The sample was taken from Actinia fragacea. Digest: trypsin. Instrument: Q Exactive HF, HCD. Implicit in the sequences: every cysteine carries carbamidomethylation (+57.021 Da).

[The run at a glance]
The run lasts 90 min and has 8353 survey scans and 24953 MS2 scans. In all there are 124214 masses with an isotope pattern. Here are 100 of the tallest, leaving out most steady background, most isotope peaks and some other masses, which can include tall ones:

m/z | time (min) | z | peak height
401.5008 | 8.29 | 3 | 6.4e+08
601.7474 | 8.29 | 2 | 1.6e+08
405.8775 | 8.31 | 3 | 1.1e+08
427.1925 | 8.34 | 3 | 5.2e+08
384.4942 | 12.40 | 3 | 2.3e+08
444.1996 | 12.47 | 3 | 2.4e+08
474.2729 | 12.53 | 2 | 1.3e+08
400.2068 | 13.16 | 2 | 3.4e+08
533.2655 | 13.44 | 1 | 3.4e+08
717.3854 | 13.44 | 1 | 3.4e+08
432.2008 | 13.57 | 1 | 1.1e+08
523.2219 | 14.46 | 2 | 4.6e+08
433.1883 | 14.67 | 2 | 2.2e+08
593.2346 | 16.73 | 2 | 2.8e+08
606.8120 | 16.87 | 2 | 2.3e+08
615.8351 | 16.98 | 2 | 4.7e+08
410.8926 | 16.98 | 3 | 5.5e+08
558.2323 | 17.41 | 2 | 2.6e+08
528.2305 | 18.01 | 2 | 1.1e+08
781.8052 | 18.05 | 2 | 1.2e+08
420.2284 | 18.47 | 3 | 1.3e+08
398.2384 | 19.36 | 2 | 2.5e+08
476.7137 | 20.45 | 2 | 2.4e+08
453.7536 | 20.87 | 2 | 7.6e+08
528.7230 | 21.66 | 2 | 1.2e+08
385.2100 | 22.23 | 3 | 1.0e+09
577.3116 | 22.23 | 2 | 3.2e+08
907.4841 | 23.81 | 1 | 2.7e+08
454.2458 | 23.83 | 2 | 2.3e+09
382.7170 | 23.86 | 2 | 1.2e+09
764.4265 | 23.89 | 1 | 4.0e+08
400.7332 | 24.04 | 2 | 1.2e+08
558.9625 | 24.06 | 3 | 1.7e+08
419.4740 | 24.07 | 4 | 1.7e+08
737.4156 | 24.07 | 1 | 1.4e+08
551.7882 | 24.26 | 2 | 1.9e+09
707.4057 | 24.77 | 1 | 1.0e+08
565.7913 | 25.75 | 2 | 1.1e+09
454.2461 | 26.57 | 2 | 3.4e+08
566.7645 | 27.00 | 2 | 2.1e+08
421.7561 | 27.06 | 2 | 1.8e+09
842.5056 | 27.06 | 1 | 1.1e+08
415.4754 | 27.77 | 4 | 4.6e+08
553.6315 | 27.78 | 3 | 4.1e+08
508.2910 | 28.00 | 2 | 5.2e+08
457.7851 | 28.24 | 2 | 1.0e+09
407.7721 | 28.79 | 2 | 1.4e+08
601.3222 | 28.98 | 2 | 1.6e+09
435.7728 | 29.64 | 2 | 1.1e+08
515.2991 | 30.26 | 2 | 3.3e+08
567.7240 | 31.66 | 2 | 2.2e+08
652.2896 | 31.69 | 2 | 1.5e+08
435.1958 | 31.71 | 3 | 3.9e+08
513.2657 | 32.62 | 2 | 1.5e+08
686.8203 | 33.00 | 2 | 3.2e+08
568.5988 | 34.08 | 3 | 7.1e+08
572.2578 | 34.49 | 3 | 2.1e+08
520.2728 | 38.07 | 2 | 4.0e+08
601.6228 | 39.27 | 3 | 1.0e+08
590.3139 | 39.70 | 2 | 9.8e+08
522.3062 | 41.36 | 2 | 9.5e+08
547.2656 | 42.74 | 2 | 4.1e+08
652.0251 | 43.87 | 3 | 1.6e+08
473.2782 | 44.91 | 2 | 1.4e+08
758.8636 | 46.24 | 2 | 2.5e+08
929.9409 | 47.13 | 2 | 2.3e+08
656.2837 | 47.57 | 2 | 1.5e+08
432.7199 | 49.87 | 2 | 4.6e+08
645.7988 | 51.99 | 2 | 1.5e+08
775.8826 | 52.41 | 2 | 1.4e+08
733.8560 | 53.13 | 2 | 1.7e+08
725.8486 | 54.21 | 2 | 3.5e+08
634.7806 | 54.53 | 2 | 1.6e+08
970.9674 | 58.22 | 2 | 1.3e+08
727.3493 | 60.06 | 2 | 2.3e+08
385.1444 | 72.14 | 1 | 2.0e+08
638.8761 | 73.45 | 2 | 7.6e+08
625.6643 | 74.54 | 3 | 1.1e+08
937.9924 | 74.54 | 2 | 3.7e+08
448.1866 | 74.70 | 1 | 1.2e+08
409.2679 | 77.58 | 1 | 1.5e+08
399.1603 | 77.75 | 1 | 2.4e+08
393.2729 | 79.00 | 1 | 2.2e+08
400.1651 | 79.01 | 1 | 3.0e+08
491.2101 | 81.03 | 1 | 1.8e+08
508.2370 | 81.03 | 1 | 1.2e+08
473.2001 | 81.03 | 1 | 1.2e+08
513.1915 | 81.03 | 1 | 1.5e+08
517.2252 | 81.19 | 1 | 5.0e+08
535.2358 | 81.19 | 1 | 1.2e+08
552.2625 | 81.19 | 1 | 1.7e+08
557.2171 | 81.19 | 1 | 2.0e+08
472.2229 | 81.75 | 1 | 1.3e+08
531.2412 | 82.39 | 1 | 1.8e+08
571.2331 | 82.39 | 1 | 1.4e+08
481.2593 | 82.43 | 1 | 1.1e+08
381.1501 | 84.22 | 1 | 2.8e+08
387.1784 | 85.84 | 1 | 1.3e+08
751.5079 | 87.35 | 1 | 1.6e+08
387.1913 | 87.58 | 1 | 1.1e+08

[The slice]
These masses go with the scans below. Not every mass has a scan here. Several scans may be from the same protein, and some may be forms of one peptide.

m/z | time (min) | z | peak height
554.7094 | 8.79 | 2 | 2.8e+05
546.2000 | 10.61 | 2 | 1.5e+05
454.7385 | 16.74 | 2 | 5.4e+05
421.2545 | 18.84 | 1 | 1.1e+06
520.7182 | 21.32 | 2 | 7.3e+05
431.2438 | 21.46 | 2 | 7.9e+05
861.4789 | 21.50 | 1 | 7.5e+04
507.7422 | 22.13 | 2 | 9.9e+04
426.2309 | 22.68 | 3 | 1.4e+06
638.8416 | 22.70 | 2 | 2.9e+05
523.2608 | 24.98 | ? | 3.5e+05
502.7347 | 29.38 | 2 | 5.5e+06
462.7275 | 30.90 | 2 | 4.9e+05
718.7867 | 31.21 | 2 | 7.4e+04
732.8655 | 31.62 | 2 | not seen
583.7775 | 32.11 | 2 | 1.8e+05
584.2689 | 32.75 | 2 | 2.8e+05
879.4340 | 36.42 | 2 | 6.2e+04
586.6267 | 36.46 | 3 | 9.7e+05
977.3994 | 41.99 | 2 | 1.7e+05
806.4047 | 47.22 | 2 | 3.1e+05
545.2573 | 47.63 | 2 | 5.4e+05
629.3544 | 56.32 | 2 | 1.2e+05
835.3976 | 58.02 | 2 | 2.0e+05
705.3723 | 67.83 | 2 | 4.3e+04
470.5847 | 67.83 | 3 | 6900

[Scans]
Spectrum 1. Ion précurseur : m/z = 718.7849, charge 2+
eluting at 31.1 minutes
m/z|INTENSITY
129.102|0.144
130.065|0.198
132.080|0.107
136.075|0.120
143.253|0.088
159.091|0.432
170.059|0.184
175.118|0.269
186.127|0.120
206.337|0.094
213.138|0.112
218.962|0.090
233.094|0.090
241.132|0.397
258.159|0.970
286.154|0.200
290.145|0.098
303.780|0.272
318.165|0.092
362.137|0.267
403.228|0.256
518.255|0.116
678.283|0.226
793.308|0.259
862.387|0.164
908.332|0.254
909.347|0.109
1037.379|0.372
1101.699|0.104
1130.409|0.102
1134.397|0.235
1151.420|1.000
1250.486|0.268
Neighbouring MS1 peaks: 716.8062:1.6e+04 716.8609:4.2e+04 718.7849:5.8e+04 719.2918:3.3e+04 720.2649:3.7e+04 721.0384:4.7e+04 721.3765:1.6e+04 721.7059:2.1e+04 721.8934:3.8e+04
Suggested sequence: WVNEDDCDLDR 99%
Protein: Uncharacterized protein LOC116286609 (LOC116286609, A0A6P8H8E7, Actinia tenebrosa)
Labelled peaks:
imm W: 159.091
y1: 175.118
a2: 258.159
b2: 286.154
y2: 290.145
y3: 403.228
y4: 518.255
y5: 678.283
y6: 793.308
y7: 908.332
y8: 1037.379
b9-NH3: 1130.409
y9-NH3: 1134.397
y9: 1151.420
y10: 1250.486

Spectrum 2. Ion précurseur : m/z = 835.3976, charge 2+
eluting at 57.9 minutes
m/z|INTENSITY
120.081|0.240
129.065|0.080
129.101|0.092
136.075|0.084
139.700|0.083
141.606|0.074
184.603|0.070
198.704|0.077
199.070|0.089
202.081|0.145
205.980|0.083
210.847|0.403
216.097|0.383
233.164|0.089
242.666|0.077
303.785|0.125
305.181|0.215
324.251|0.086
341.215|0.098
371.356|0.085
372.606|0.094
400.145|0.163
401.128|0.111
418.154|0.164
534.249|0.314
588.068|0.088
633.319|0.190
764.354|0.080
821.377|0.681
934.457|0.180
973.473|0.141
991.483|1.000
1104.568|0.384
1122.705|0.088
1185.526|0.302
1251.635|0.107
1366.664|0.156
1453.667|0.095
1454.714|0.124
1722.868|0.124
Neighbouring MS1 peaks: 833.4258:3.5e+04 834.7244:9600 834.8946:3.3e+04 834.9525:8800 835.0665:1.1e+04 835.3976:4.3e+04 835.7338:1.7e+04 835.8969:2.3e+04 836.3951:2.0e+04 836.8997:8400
Suggested sequence: TNSDFLGLGMVNDGTK at M+1 99%
Protein: Uncharacterized protein LOC116286609 (LOC116286609, A0A6P8H8E7, Actinia tenebrosa)
Labelled peaks:
imm F: 120.081
y1-H2O: 129.101
b2-NH3: 199.070
internal NS: 202.081
b2: 216.097
y3: 305.181
internal LGLG: 341.215
b4-H2O: 400.145
b4-NH3: 401.128
b4: 418.154
y5: 534.249
y6: 633.319
y7: 764.354
y8: 821.377
y9: 934.457
y10-H2O: 973.473
y10: 991.483
y11: 1104.568
y12: 1251.635
y13: 1366.664

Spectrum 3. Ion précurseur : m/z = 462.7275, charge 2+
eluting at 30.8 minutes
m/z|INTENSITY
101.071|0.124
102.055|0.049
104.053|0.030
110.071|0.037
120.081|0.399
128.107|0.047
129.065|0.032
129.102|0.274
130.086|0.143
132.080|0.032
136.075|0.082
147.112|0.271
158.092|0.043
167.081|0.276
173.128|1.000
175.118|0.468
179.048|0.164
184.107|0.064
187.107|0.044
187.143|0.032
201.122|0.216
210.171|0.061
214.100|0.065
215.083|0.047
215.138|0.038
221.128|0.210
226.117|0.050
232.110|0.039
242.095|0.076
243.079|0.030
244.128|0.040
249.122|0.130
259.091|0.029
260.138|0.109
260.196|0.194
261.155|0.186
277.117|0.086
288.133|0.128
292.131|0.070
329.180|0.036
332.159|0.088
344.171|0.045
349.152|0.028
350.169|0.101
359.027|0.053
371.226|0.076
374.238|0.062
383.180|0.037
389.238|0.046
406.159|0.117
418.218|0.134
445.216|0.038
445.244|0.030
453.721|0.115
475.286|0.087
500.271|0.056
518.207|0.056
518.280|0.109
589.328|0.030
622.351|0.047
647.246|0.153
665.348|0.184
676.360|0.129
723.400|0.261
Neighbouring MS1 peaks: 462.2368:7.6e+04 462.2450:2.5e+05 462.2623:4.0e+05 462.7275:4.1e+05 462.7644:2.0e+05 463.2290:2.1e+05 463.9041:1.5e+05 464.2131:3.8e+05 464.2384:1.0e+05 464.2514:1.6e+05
Suggested sequence: QMFEEIK 98%
Protein: Uncharacterized protein LOC116296688 (LOC116296688, A0A6P8HZ90, Actinia tenebrosa)
Labelled peaks:
a1: 101.071
imm E: 102.055
imm M: 104.053
imm F: 120.081
y1-H2O: 129.102
y1-NH3: 130.086
y1: 147.112
a2: 232.110
b2-H2O: 242.095
b2-NH3: 243.079
y2: 260.196
y3-H2O: 371.226
y3: 389.238
internal FEE: 406.159
precursor-H2O²⁺: 453.721
y4-H2O: 500.271
b4-H2O: 518.207
y4: 518.280
b5-H2O: 647.246
y5: 665.348
Probably co-isolated: TVTFTINK [z=2] - b2 201.122, y2 261.155, y3 374.238, y4 475.286, y5 622.351, y6 723.400

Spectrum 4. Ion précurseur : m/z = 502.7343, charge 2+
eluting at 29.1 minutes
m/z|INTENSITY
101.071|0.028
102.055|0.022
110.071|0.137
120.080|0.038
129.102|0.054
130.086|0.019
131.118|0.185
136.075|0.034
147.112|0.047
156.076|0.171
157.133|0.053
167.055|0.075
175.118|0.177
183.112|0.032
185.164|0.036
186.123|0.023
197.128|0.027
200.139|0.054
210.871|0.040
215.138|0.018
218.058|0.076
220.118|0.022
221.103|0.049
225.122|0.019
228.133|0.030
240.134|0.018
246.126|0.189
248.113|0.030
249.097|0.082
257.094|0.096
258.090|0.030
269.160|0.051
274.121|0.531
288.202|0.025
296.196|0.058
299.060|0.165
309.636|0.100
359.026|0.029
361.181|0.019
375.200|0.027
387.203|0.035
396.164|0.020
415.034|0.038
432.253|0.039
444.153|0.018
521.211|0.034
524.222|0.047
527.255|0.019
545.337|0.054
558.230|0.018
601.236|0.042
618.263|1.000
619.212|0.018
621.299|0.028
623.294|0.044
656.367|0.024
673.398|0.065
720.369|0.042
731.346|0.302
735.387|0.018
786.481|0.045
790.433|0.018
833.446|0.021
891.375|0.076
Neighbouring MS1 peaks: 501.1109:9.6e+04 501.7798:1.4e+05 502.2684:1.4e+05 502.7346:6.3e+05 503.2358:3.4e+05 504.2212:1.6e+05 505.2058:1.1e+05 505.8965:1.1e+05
Suggested sequence: LCIPCADR 99%
Protein: Four and a half LIM domains protein 2-like (LOC116299766, A0A6P8IAU5, Actinia tenebrosa)
Labelled peaks:
y1: 175.118
a2: 246.126
internal PC: 258.090
b2: 274.121
y5²⁺: 309.636
y3: 361.181
b3: 387.203
internal PCAD: 444.153
y4: 521.211
y5-NH3: 601.236
y5: 618.263
y6: 731.346
y7: 891.375

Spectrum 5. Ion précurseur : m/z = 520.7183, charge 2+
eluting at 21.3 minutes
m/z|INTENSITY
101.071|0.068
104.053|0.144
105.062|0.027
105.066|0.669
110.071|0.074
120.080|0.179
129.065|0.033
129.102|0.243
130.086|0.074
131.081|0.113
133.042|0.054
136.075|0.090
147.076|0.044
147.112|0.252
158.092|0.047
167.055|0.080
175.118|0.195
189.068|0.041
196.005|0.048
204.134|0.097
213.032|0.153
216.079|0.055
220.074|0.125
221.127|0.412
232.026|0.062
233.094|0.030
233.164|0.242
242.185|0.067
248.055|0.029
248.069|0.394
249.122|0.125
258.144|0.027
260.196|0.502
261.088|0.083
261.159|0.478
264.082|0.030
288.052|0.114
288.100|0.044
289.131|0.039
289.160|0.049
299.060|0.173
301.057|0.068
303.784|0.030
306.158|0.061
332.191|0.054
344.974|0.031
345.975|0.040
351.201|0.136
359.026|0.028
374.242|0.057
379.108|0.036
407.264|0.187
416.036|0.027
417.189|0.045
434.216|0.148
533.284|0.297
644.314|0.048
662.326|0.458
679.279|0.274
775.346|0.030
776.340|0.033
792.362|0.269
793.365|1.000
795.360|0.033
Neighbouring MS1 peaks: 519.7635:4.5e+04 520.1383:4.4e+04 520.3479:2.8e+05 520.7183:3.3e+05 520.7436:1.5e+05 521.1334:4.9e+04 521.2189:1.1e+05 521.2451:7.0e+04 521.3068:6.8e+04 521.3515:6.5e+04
Suggested sequence: SCMEVQMR 99%
Protein: Uncharacterized protein LOC116286609 (LOC116286609, A0A6P8H8E7, Actinia tenebrosa)
Labelled peaks:
imm Q: 101.071
imm M: 104.053
imm C(cam): 133.042
y1-NH3: 158.092
y1: 175.118
a2: 220.074
b2: 248.069
y2-NH3: 289.131
y2: 306.158
b3: 379.108
y3-NH3: 417.189
y3: 434.216
y4: 533.284
y5-H2O: 644.314
y5: 662.326
y6-NH3: 776.340
y6: 793.365

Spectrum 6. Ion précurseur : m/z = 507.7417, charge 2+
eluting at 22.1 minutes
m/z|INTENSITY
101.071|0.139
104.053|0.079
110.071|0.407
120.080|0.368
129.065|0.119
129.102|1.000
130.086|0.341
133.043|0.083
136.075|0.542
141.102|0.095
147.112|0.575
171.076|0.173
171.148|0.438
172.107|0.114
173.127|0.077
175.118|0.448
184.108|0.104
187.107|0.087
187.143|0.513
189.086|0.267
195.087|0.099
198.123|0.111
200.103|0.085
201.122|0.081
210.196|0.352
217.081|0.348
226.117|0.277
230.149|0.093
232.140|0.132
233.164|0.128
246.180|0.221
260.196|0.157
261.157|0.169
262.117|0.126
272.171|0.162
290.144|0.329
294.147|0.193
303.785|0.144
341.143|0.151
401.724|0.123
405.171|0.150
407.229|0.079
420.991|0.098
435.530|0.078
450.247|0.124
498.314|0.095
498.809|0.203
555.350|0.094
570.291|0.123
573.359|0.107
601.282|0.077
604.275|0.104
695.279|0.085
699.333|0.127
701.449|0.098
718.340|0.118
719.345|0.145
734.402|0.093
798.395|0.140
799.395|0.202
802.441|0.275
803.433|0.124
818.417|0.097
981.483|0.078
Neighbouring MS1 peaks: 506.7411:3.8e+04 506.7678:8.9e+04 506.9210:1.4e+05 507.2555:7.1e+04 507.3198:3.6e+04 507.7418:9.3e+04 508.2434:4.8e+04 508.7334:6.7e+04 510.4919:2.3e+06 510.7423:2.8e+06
Suggested sequence: TDVEYIM(+15.99)K 99%
Protein: Uncharacterized protein LOC116296688 (LOC116296688, A0A6P8HZ90, Actinia tenebrosa)
Labelled peaks:
imm M: 104.053
y1-H2O: 129.102
y1-NH3: 130.086
imm Y: 136.075
y1: 147.112
a2: 189.086
b2: 217.081
y2-CH4SO: 230.149
y2: 294.147
y3: 407.229
y4: 570.291
y5: 699.333
y6-CH4SO: 734.402
y6: 798.395

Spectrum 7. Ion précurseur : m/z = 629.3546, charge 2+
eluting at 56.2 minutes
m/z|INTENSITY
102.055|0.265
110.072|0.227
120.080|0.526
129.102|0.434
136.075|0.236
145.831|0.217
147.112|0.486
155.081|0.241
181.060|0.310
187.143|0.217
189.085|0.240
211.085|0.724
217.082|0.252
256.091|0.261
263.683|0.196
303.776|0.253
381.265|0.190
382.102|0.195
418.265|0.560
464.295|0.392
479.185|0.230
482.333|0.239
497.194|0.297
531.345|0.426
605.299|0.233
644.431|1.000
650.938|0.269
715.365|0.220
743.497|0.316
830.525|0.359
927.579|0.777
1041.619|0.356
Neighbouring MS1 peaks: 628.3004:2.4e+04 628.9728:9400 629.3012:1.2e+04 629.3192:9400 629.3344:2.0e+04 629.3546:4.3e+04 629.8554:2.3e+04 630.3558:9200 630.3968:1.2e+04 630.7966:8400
Suggested sequence: ESGGPSVLLSALK 99%
Protein: Rap1 GTPase-GDP dissociation stimulator 1-like isoform X1 (LOC116288099, A0A6P8HDP8, Actinia tenebrosa)
Labelled peaks:
a1: 102.055
y1-H2O: 129.102
y1: 147.112
internal GP: 155.081
a2: 189.085
b2: 217.082
b3-H2O: 256.091
y4: 418.265
y9²⁺: 464.295
b6-H2O: 497.194
y5: 531.345
y6: 644.431
y7: 743.497
y8: 830.525
y9: 927.579
y11: 1041.619

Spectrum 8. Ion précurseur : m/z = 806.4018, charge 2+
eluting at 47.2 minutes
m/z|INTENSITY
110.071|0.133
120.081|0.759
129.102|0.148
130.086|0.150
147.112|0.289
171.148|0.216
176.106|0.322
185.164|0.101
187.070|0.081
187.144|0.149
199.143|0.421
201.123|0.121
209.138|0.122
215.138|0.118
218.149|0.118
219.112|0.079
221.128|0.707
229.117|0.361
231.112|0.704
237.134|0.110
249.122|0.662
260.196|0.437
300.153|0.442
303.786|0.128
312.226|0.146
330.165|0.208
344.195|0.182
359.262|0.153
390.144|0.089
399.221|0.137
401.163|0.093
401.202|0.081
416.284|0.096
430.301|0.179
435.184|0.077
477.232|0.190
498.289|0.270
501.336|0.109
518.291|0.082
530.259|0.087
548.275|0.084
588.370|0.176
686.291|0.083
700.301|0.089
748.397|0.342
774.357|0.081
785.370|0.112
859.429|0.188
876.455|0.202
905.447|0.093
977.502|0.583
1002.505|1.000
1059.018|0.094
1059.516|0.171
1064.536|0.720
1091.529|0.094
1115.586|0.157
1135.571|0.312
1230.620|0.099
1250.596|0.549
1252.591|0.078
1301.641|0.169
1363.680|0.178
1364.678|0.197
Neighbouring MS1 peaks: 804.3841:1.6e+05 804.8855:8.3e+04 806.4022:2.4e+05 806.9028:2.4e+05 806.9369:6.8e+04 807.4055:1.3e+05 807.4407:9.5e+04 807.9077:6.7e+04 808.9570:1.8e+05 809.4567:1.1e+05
Suggested sequence: FTLDASTQCSAAVLK 99%
Protein: Uncharacterized protein LOC116286609 (LOC116286609, A0A6P8H8E7, Actinia tenebrosa)
Labelled peaks:
imm F: 120.081
y1-H2O: 129.102
y1-NH3: 130.086
y1: 147.112
internal DA: 187.070
internal TL-CO: 187.144
internal LD-CO: 201.123
internal TL: 215.138
a2: 221.128
internal LD: 229.117
b2-H2O: 231.112
b2: 249.122
y2: 260.196
internal LDA: 300.153
internal TLD: 330.165
b3-H2O: 344.195
y3: 359.262
internal TQC: 390.144
internal TLDA: 401.202
y4: 430.301
b4: 477.232
y5: 501.336
b5-H2O: 530.259
y6: 588.370
y7: 748.397
y8-NH3: 859.429
y8: 876.455
y9: 977.502
y10: 1064.536
y11: 1135.571
y12: 1250.596
y13: 1363.680
y13 isotope: 1364.678

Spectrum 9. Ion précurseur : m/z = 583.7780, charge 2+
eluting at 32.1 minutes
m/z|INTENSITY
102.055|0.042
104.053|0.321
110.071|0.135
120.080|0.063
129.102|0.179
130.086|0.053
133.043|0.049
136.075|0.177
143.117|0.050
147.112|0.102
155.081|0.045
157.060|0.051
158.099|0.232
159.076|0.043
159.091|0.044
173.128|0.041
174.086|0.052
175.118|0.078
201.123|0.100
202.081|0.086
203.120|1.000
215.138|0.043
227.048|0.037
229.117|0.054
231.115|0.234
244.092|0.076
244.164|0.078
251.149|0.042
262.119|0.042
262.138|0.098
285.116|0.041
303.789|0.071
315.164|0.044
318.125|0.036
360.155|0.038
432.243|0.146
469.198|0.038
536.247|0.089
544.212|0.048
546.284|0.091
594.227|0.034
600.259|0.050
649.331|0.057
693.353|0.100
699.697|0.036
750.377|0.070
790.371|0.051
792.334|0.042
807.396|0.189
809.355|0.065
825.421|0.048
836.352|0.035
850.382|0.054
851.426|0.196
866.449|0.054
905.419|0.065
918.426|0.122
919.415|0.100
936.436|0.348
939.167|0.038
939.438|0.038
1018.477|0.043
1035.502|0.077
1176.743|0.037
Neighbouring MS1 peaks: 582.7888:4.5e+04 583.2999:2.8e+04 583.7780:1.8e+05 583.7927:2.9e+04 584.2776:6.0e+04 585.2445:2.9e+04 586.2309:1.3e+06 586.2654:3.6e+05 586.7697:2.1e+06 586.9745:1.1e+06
Suggested sequence: MVENFNGIDK 99%
Protein: Uncharacterized protein LOC116286609 (LOC116286609, A0A6P8H8E7, Actinia tenebrosa)
Labelled peaks:
imm E: 102.055
imm M: 104.053
imm F: 120.080
y1-H2O: 129.102
y1-NH3: 130.086
y1: 147.112
internal VE-CO: 201.123
a2: 203.120
internal VE: 229.117
b2: 231.115
internal EN: 244.092
internal NF: 262.119
y2: 262.138
b3: 360.155
y4: 432.243
y5: 546.284
y6: 693.353
y7-NH3: 790.371
b7: 792.334
y7: 807.396
b8: 905.419
y8-H2O: 918.426
y8-NH3: 919.415
y8: 936.436
y9-NH3: 1018.477
y9: 1035.502

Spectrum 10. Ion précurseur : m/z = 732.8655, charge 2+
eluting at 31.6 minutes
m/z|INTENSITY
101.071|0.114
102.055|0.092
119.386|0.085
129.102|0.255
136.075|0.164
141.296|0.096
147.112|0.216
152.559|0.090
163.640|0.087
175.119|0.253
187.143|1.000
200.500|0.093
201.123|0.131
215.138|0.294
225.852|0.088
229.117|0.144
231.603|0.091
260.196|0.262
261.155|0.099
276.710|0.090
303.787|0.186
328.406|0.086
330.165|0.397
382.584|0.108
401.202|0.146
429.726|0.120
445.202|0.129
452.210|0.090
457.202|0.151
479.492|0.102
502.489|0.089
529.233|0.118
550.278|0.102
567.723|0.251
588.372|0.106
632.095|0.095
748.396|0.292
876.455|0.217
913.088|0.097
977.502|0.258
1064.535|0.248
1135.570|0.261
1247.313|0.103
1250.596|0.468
Compared with scan 8, this peptide measures about 147.07 Da lighter. Recurring here: that scan's y2, y6, y7, y8, y9, y10, y11 and y12. Shifted by that mass: that scan's b4 to 330.165 (b3 here).
Suggested sequence: TLDASTQCSAAVLK 99%
Protein: Uncharacterized protein LOC116286609 (LOC116286609, A0A6P8H8E7, Actinia tenebrosa)
Labelled peaks:
imm Q: 101.071
y1-H2O: 129.102
y1: 147.112
a2: 187.143
internal LD-CO: 201.123
b2: 215.138
internal LD: 229.117
y2: 260.196
b3: 330.165
b4: 401.202
y8-H2O²⁺: 429.726
y6: 588.372
y7: 748.396
y8: 876.455
y9: 977.502
y10: 1064.535
y11: 1135.570
y12: 1250.596

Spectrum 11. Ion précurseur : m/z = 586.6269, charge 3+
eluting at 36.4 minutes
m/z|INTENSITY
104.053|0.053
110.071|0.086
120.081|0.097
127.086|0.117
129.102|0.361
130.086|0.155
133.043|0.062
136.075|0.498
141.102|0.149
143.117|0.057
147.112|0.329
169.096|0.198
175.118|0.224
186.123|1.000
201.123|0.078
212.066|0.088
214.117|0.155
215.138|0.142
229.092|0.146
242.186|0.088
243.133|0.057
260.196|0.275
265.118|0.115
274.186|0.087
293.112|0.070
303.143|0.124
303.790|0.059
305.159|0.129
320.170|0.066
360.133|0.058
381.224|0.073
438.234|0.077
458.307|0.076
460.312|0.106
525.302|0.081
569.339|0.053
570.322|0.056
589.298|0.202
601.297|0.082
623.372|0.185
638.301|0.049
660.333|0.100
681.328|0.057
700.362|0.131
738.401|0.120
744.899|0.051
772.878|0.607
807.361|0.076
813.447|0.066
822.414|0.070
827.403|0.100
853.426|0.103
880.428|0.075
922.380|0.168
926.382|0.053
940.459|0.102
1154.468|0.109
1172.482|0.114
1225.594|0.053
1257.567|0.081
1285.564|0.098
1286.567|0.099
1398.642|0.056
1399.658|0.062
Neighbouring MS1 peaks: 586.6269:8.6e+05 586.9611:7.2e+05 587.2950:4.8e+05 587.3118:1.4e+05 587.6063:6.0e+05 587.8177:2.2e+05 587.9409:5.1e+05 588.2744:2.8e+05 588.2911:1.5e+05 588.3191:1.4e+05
Suggested sequence: NVYRPSTSDDYSILK 99%
Protein: Uncharacterized protein LOC116286609 (LOC116286609, A0A6P8H8E7, Actinia tenebrosa)
Labelled peaks:
y1-H2O: 129.102
y1-NH3: 130.086
imm Y: 136.075
y1: 147.112
a2: 186.123
internal SI: 201.123
b2: 214.117
y2-H2O: 242.186
y2: 260.196
internal YR: 320.170
y4: 460.312
y5: 623.372
y6: 738.401
y13²⁺: 772.878
y14²⁺: 822.414
y7: 853.426
y8: 940.459
y11: 1225.594

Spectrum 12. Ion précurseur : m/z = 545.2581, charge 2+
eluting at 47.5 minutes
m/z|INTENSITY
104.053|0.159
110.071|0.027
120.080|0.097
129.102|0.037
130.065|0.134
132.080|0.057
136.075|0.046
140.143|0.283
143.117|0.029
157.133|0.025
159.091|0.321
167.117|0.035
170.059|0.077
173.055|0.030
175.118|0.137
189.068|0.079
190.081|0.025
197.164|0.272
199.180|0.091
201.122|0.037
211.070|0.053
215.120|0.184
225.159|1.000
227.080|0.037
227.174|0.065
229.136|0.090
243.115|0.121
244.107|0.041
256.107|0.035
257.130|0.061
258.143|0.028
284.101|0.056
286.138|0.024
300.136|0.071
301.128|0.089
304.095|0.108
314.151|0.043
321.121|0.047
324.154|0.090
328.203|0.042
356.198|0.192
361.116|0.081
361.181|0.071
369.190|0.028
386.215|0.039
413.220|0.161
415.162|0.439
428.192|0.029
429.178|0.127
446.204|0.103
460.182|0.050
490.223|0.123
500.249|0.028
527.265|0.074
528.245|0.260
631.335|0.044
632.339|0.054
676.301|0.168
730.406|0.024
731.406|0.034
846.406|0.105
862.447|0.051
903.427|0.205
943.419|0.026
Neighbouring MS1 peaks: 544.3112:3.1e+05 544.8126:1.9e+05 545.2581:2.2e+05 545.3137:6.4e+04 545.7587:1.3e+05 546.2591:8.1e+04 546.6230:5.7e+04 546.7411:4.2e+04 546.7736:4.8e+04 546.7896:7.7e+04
Suggested sequence: WGGIWEADR 99%
Protein: Uncharacterized protein LOC116286609 (LOC116286609, A0A6P8H8E7, Actinia tenebrosa)
Labelled peaks:
imm W: 159.091
y1: 175.118
b2: 244.107
b3: 301.128
y3: 361.181
y4: 490.223
y5: 676.301
y7: 846.406
y8: 903.427

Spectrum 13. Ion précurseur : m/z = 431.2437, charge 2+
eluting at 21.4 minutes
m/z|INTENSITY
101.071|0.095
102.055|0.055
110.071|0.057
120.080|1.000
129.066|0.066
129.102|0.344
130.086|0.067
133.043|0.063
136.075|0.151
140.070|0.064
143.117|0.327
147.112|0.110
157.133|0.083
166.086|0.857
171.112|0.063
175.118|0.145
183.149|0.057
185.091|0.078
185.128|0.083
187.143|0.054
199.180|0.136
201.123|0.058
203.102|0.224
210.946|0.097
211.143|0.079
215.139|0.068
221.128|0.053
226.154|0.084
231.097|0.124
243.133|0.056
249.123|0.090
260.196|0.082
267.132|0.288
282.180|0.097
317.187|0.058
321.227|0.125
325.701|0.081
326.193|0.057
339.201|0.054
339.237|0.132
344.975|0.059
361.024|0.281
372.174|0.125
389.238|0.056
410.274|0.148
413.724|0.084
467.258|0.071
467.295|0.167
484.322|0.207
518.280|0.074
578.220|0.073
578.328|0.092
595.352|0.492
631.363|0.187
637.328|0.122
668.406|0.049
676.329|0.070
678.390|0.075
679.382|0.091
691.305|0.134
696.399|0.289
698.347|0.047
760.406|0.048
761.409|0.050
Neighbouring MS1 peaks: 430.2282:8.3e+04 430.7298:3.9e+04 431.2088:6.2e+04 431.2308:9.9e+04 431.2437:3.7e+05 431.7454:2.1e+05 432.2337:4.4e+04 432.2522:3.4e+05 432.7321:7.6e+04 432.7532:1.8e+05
Suggested sequence: KPLAGQTF 99%
Protein: Four and a half LIM domains protein 2-like (LOC116299766, A0A6P8IAU5, Actinia tenebrosa)
Labelled peaks:
imm Q: 101.071
imm F: 120.080
internal AG: 129.066
internal LA-CO: 157.133
y1: 166.086
internal PL-CO: 183.149
internal LA: 185.128
internal PL: 211.143
b2: 226.154
y2-H2O: 249.123
y2: 267.132
internal PLA: 282.180
b3-H2O: 321.227
internal PLAG: 339.201
b3: 339.237
b4: 410.274
internal PLAGQ: 467.258
b5: 467.295
b6-NH3: 578.328
b6: 595.352
a7: 668.406
b7-H2O: 678.390
b7: 696.399

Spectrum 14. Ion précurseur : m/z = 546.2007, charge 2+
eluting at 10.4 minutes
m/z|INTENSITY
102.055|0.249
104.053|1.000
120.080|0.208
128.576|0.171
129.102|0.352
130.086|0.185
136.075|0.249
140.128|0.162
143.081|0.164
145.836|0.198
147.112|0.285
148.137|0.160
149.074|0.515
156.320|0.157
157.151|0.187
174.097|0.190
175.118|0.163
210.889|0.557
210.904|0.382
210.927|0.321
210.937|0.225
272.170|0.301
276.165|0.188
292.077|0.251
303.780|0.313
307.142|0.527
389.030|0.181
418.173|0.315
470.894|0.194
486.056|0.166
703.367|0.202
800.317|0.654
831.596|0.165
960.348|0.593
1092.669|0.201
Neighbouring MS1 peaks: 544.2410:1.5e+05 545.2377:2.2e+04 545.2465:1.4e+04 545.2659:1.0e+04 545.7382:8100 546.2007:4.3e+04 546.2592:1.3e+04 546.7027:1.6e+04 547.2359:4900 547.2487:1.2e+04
Suggested sequence: MCSNYECK 85%; or other 15%
Protein: Uncharacterized protein LOC116286609 (LOC116286609, A0A6P8H8E7, Actinia tenebrosa)
Labelled peaks:
imm E: 102.055
imm M: 104.053
y1-H2O: 129.102
y1-NH3: 130.086
imm Y: 136.075
y1: 147.112
b2: 292.077
y2: 307.142
y3-H2O: 418.173
y6: 800.317
y7: 960.348

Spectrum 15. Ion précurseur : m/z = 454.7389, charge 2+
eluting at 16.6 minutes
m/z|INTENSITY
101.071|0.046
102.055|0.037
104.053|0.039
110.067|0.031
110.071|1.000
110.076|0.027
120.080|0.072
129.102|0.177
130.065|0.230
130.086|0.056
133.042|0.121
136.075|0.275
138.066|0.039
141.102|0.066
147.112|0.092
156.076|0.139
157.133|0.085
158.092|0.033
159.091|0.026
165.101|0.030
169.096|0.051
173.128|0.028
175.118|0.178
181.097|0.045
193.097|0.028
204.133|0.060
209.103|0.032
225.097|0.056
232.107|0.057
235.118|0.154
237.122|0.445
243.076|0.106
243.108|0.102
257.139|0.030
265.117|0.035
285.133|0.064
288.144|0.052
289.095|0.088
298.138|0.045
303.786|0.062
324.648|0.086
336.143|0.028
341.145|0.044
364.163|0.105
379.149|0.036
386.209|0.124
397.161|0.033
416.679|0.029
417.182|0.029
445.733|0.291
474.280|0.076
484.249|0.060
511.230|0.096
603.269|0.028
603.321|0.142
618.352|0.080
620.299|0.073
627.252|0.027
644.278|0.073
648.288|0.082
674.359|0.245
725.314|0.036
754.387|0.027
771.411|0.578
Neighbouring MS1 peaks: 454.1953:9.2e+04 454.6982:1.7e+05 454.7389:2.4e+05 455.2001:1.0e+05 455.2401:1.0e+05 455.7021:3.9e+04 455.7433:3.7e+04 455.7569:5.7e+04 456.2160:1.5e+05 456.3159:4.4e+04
Suggested sequence: HPAEWIR 98%
Protein: Uncharacterized protein LOC116286609 (LOC116286609, A0A6P8H8E7, Actinia tenebrosa)
Labelled peaks:
imm E: 102.055
imm H: 110.071
internal PA-CO: 141.102
y1-NH3: 158.092
imm W: 159.091
internal PA: 169.096
y1: 175.118
b2: 235.118
b3-H2O: 288.144
internal PAE: 298.138
y6²⁺: 386.209
b4-H2O: 417.182
precursor-H2O²⁺: 445.733
y3: 474.280
b5-H2O: 603.269
y4: 603.321
y5: 674.359
y6-NH3: 754.387
y6: 771.411

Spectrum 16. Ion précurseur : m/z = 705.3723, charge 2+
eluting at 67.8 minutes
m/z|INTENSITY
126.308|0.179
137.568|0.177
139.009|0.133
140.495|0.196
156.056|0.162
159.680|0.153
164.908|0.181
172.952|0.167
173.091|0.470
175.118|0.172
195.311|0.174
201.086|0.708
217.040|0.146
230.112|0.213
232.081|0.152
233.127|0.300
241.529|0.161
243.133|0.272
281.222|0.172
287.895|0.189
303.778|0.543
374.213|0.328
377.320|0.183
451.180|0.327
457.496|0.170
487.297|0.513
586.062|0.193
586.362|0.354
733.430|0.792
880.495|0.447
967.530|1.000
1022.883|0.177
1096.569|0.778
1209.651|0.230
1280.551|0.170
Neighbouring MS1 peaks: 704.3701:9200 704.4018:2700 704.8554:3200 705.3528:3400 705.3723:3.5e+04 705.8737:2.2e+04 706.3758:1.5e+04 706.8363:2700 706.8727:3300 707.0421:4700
Suggested sequence: AEIESFFVLGAAR 99%
Protein: Uncharacterized protein LOC116296688 (LOC116296688, A0A6P8HZ90, Actinia tenebrosa)
Labelled peaks:
a2: 173.091
y1: 175.118
b2: 201.086
internal EI: 243.133
y4: 374.213
y5: 487.297
y6: 586.362
y7: 733.430
y8: 880.495
y9: 967.530
y10: 1096.569
y11: 1209.651

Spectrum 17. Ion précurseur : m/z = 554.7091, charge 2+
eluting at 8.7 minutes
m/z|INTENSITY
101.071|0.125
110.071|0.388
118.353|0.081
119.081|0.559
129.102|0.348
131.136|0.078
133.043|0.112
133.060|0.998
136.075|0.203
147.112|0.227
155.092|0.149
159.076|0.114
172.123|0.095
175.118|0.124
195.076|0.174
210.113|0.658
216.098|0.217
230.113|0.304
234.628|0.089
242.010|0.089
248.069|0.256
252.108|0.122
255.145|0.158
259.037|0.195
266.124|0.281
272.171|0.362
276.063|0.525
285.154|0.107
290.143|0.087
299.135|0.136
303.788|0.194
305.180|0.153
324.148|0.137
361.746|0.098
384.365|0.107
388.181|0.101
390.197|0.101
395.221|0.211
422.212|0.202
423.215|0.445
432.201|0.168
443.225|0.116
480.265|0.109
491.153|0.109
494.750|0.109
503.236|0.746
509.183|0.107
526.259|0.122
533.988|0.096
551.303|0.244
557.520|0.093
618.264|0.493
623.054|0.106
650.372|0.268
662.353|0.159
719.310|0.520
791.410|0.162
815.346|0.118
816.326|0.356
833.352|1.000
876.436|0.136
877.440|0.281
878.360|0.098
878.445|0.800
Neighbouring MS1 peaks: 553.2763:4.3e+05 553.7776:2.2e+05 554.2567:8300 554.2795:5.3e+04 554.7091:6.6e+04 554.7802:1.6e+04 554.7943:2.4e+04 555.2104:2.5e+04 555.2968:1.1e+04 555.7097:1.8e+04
Suggested sequence: DCNTDACPR 99%
Protein: Uncharacterized protein LOC116286609 (LOC116286609, A0A6P8H8E7, Actinia tenebrosa)
Labelled peaks:
imm C(cam): 133.043
y1: 175.118
a2: 248.069
y2-NH3: 255.145
y2: 272.171
b2: 276.063
y3: 432.201
b4: 491.153
y4: 503.236
y5: 618.264
y6: 719.310
y7-H2O: 815.346
y7-NH3: 816.326
y7: 833.352

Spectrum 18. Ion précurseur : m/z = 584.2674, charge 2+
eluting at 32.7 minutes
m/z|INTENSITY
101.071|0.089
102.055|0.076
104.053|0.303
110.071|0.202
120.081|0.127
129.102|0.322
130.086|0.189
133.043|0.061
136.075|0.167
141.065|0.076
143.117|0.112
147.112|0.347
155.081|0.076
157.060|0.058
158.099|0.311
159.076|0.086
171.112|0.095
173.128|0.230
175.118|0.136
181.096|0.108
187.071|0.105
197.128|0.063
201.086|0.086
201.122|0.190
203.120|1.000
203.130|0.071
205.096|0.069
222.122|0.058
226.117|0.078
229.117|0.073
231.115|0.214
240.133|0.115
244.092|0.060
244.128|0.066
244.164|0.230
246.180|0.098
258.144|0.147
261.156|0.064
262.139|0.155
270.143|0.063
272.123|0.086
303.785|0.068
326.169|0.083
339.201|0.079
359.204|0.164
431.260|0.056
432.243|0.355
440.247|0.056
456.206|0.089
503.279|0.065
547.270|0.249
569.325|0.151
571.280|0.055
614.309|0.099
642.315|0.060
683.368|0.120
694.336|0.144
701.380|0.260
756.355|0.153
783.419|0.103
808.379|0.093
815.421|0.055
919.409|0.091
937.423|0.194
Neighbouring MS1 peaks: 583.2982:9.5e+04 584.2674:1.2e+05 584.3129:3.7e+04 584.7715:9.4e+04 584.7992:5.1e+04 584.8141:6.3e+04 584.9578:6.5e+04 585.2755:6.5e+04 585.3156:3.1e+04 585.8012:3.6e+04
Against scan 9, this peptide measures about 0.98 Da heavier. Recurring here: scan 9's b2, y1, y2 and y4. Shifted by that mass: scan 9's y5 to 547.270, y6 to 694.336, y7 to 808.379, y8 to 937.423.
Suggested sequence: MVENFN(+0.98)GIDK 99%
Protein: Uncharacterized protein LOC116286609 (LOC116286609, A0A6P8H8E7, Actinia tenebrosa)
Labelled peaks:
imm E: 102.055
imm M: 104.053
imm F: 120.081
y1-H2O: 129.102
y1-NH3: 130.086
y1: 147.112
a2: 203.120
b2: 231.115
y2-H2O: 244.128
y2: 262.139
y4: 432.243
y5: 547.270
y6: 694.336
y7: 808.379
y8-H2O: 919.409
y8: 937.423

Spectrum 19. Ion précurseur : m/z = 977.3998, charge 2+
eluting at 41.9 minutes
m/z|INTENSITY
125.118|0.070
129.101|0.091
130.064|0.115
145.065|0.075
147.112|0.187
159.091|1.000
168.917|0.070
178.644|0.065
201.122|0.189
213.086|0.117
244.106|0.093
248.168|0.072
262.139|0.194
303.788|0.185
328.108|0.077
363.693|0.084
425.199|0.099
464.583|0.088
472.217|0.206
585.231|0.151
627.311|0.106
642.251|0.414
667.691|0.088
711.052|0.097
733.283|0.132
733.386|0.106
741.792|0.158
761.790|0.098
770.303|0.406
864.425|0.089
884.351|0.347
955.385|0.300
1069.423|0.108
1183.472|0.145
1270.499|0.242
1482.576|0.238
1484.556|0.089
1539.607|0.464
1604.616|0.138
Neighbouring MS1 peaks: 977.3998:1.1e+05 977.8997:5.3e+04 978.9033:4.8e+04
Suggested sequence: DLWGPDSNNANQGCYDK 99%
Protein: Uncharacterized protein LOC116286609 (LOC116286609, A0A6P8H8E7, Actinia tenebrosa)
Labelled peaks:
y1-H2O: 129.101
y1: 147.112
imm W: 159.091
a2: 201.122
internal PD: 213.086
internal WG: 244.106
y2: 262.139
y3: 425.199
b4: 472.217
y4: 585.231
y5: 642.251
y13-NH3²⁺: 733.283
y13²⁺: 741.792
y14-NH3²⁺: 761.790
y6: 770.303
y7: 884.351
y8: 955.385
y9: 1069.423
y10: 1183.472
y11: 1270.499
y13: 1482.576
y14: 1539.607

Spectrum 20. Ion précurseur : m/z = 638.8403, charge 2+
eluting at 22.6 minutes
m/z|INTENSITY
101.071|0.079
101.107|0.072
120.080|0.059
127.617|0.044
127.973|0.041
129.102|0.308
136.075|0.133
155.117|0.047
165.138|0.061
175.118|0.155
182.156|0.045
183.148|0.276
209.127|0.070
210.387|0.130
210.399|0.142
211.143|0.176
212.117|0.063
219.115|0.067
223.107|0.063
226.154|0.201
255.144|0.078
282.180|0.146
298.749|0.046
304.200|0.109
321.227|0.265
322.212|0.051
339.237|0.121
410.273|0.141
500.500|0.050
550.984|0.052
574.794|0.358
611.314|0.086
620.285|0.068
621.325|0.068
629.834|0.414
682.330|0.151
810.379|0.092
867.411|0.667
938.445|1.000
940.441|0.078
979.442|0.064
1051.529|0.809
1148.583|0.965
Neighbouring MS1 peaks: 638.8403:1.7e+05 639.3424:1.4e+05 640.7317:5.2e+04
Against scan 13, the neutral mass is about 415.19 Da heavier. Shared peaks include that scan's b2, b3 and b4. Moved by the same mass: that scan's y2 to 682.330 (y5 here).
Suggested sequence: KPLAGQTFQMR 99%
Protein: Four and a half LIM domains protein 2-like (LOC116299766, A0A6P8IAU5, Actinia tenebrosa)
Labelled peaks:
imm Q: 101.071
a1: 101.107
imm F: 120.080
y1: 175.118
internal PL-CO: 183.148
b2-NH3: 209.127
internal PL: 211.143
b2: 226.154
internal PLA: 282.180
b3-H2O: 321.227
b3-NH3: 322.212
b3: 339.237
b4: 410.273
y10²⁺: 574.794
precursor-H2O²⁺: 629.834
y5: 682.330
y7: 867.411
y8: 938.445
y9: 1051.529
y10: 1148.583

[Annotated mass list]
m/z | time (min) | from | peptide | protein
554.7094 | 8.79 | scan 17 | DCNTDACPR | Uncharacterized protein LOC116286609 (A0A6P8H8E7)
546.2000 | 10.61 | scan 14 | MCSNYECK | Uncharacterized protein LOC116286609 (A0A6P8H8E7)
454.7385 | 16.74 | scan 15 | HPAEWIR | Uncharacterized protein LOC116286609 (A0A6P8H8E7)
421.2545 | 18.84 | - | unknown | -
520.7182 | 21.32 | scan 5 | SCMEVQMR | Uncharacterized protein LOC116286609 (A0A6P8H8E7)
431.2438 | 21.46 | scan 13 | KPLAGQTF | Four and a half LIM domains protein 2-like (A0A6P8IAU5)
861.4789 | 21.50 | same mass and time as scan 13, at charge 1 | KPLAGQTF | Four and a half LIM domains protein 2-like (A0A6P8IAU5)
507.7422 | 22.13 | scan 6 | TDVEYIM(+15.99)K | Uncharacterized protein LOC116296688 (A0A6P8HZ90)
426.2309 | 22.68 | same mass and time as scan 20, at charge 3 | KPLAGQTFQMR | Four and a half LIM domains protein 2-like (A0A6P8IAU5)
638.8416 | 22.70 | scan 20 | KPLAGQTFQMR | Four and a half LIM domains protein 2-like (A0A6P8IAU5)
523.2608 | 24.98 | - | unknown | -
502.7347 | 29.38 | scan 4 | LCIPCADR | Four and a half LIM domains protein 2-like (A0A6P8IAU5)
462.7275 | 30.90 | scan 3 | QMFEEIK | Uncharacterized protein LOC116296688 (A0A6P8HZ90)
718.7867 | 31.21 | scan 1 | WVNEDDCDLDR | Uncharacterized protein LOC116286609 (A0A6P8H8E7)
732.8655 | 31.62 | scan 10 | TLDASTQCSAAVLK | Uncharacterized protein LOC116286609 (A0A6P8H8E7)
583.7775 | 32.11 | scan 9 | MVENFNGIDK | Uncharacterized protein LOC116286609 (A0A6P8H8E7)
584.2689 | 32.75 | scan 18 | MVENFN(+0.98)GIDK | Uncharacterized protein LOC116286609 (A0A6P8H8E7)
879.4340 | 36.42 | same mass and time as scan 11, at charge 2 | NVYRPSTSDDYSILK | Uncharacterized protein LOC116286609 (A0A6P8H8E7)
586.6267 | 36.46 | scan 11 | NVYRPSTSDDYSILK | Uncharacterized protein LOC116286609 (A0A6P8H8E7)
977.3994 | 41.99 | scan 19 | DLWGPDSNNANQGCYDK | Uncharacterized protein LOC116286609 (A0A6P8H8E7)
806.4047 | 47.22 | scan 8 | FTLDASTQCSAAVLK | Uncharacterized protein LOC116286609 (A0A6P8H8E7)
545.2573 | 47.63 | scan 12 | WGGIWEADR | Uncharacterized protein LOC116286609 (A0A6P8H8E7)
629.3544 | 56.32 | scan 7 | ESGGPSVLLSALK | Rap1 GTPase-GDP dissociation stimulator 1-like isoform X1 (A0A6P8HDP8)
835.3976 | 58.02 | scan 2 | TNSDFLGLGMVNDGTK at M+1 | Uncharacterized protein LOC116286609 (A0A6P8H8E7)
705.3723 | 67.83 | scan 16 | AEIESFFVLGAAR | Uncharacterized protein LOC116296688 (A0A6P8HZ90)
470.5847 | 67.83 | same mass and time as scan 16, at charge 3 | AEIESFFVLGAAR | Uncharacterized protein LOC116296688 (A0A6P8HZ90)

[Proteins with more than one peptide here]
- Scans 1, 2, 5, 8, 9, 10, 11, 12, 14, 15, 17, 18 and 19: 12 peptides of Uncharacterized protein LOC116286609 (LOC116286609, A0A6P8H8E7, Actinia tenebrosa). These scans cover residues 424-440, 489-519, 525-532, 630-638, 748-756, 851-858, 979-988, 1118-1132, 1237-1243 and 1256-1266 of its 1468 residues.
- Scans 3, 6 and 16: 3 peptides of Uncharacterized protein LOC116296688 (LOC116296688, A0A6P8HZ90, Actinia tenebrosa). These scans cover residues 446-453, 701-713 and 863-869 of its 1075 residues.
- Scans 4, 13 and 20: 3 peptides of Four and a half LIM domains protein 2-like (LOC116299766, A0A6P8IAU5, Actinia tenebrosa). These scans cover residues 36-46 and 173-180 of its 180 residues.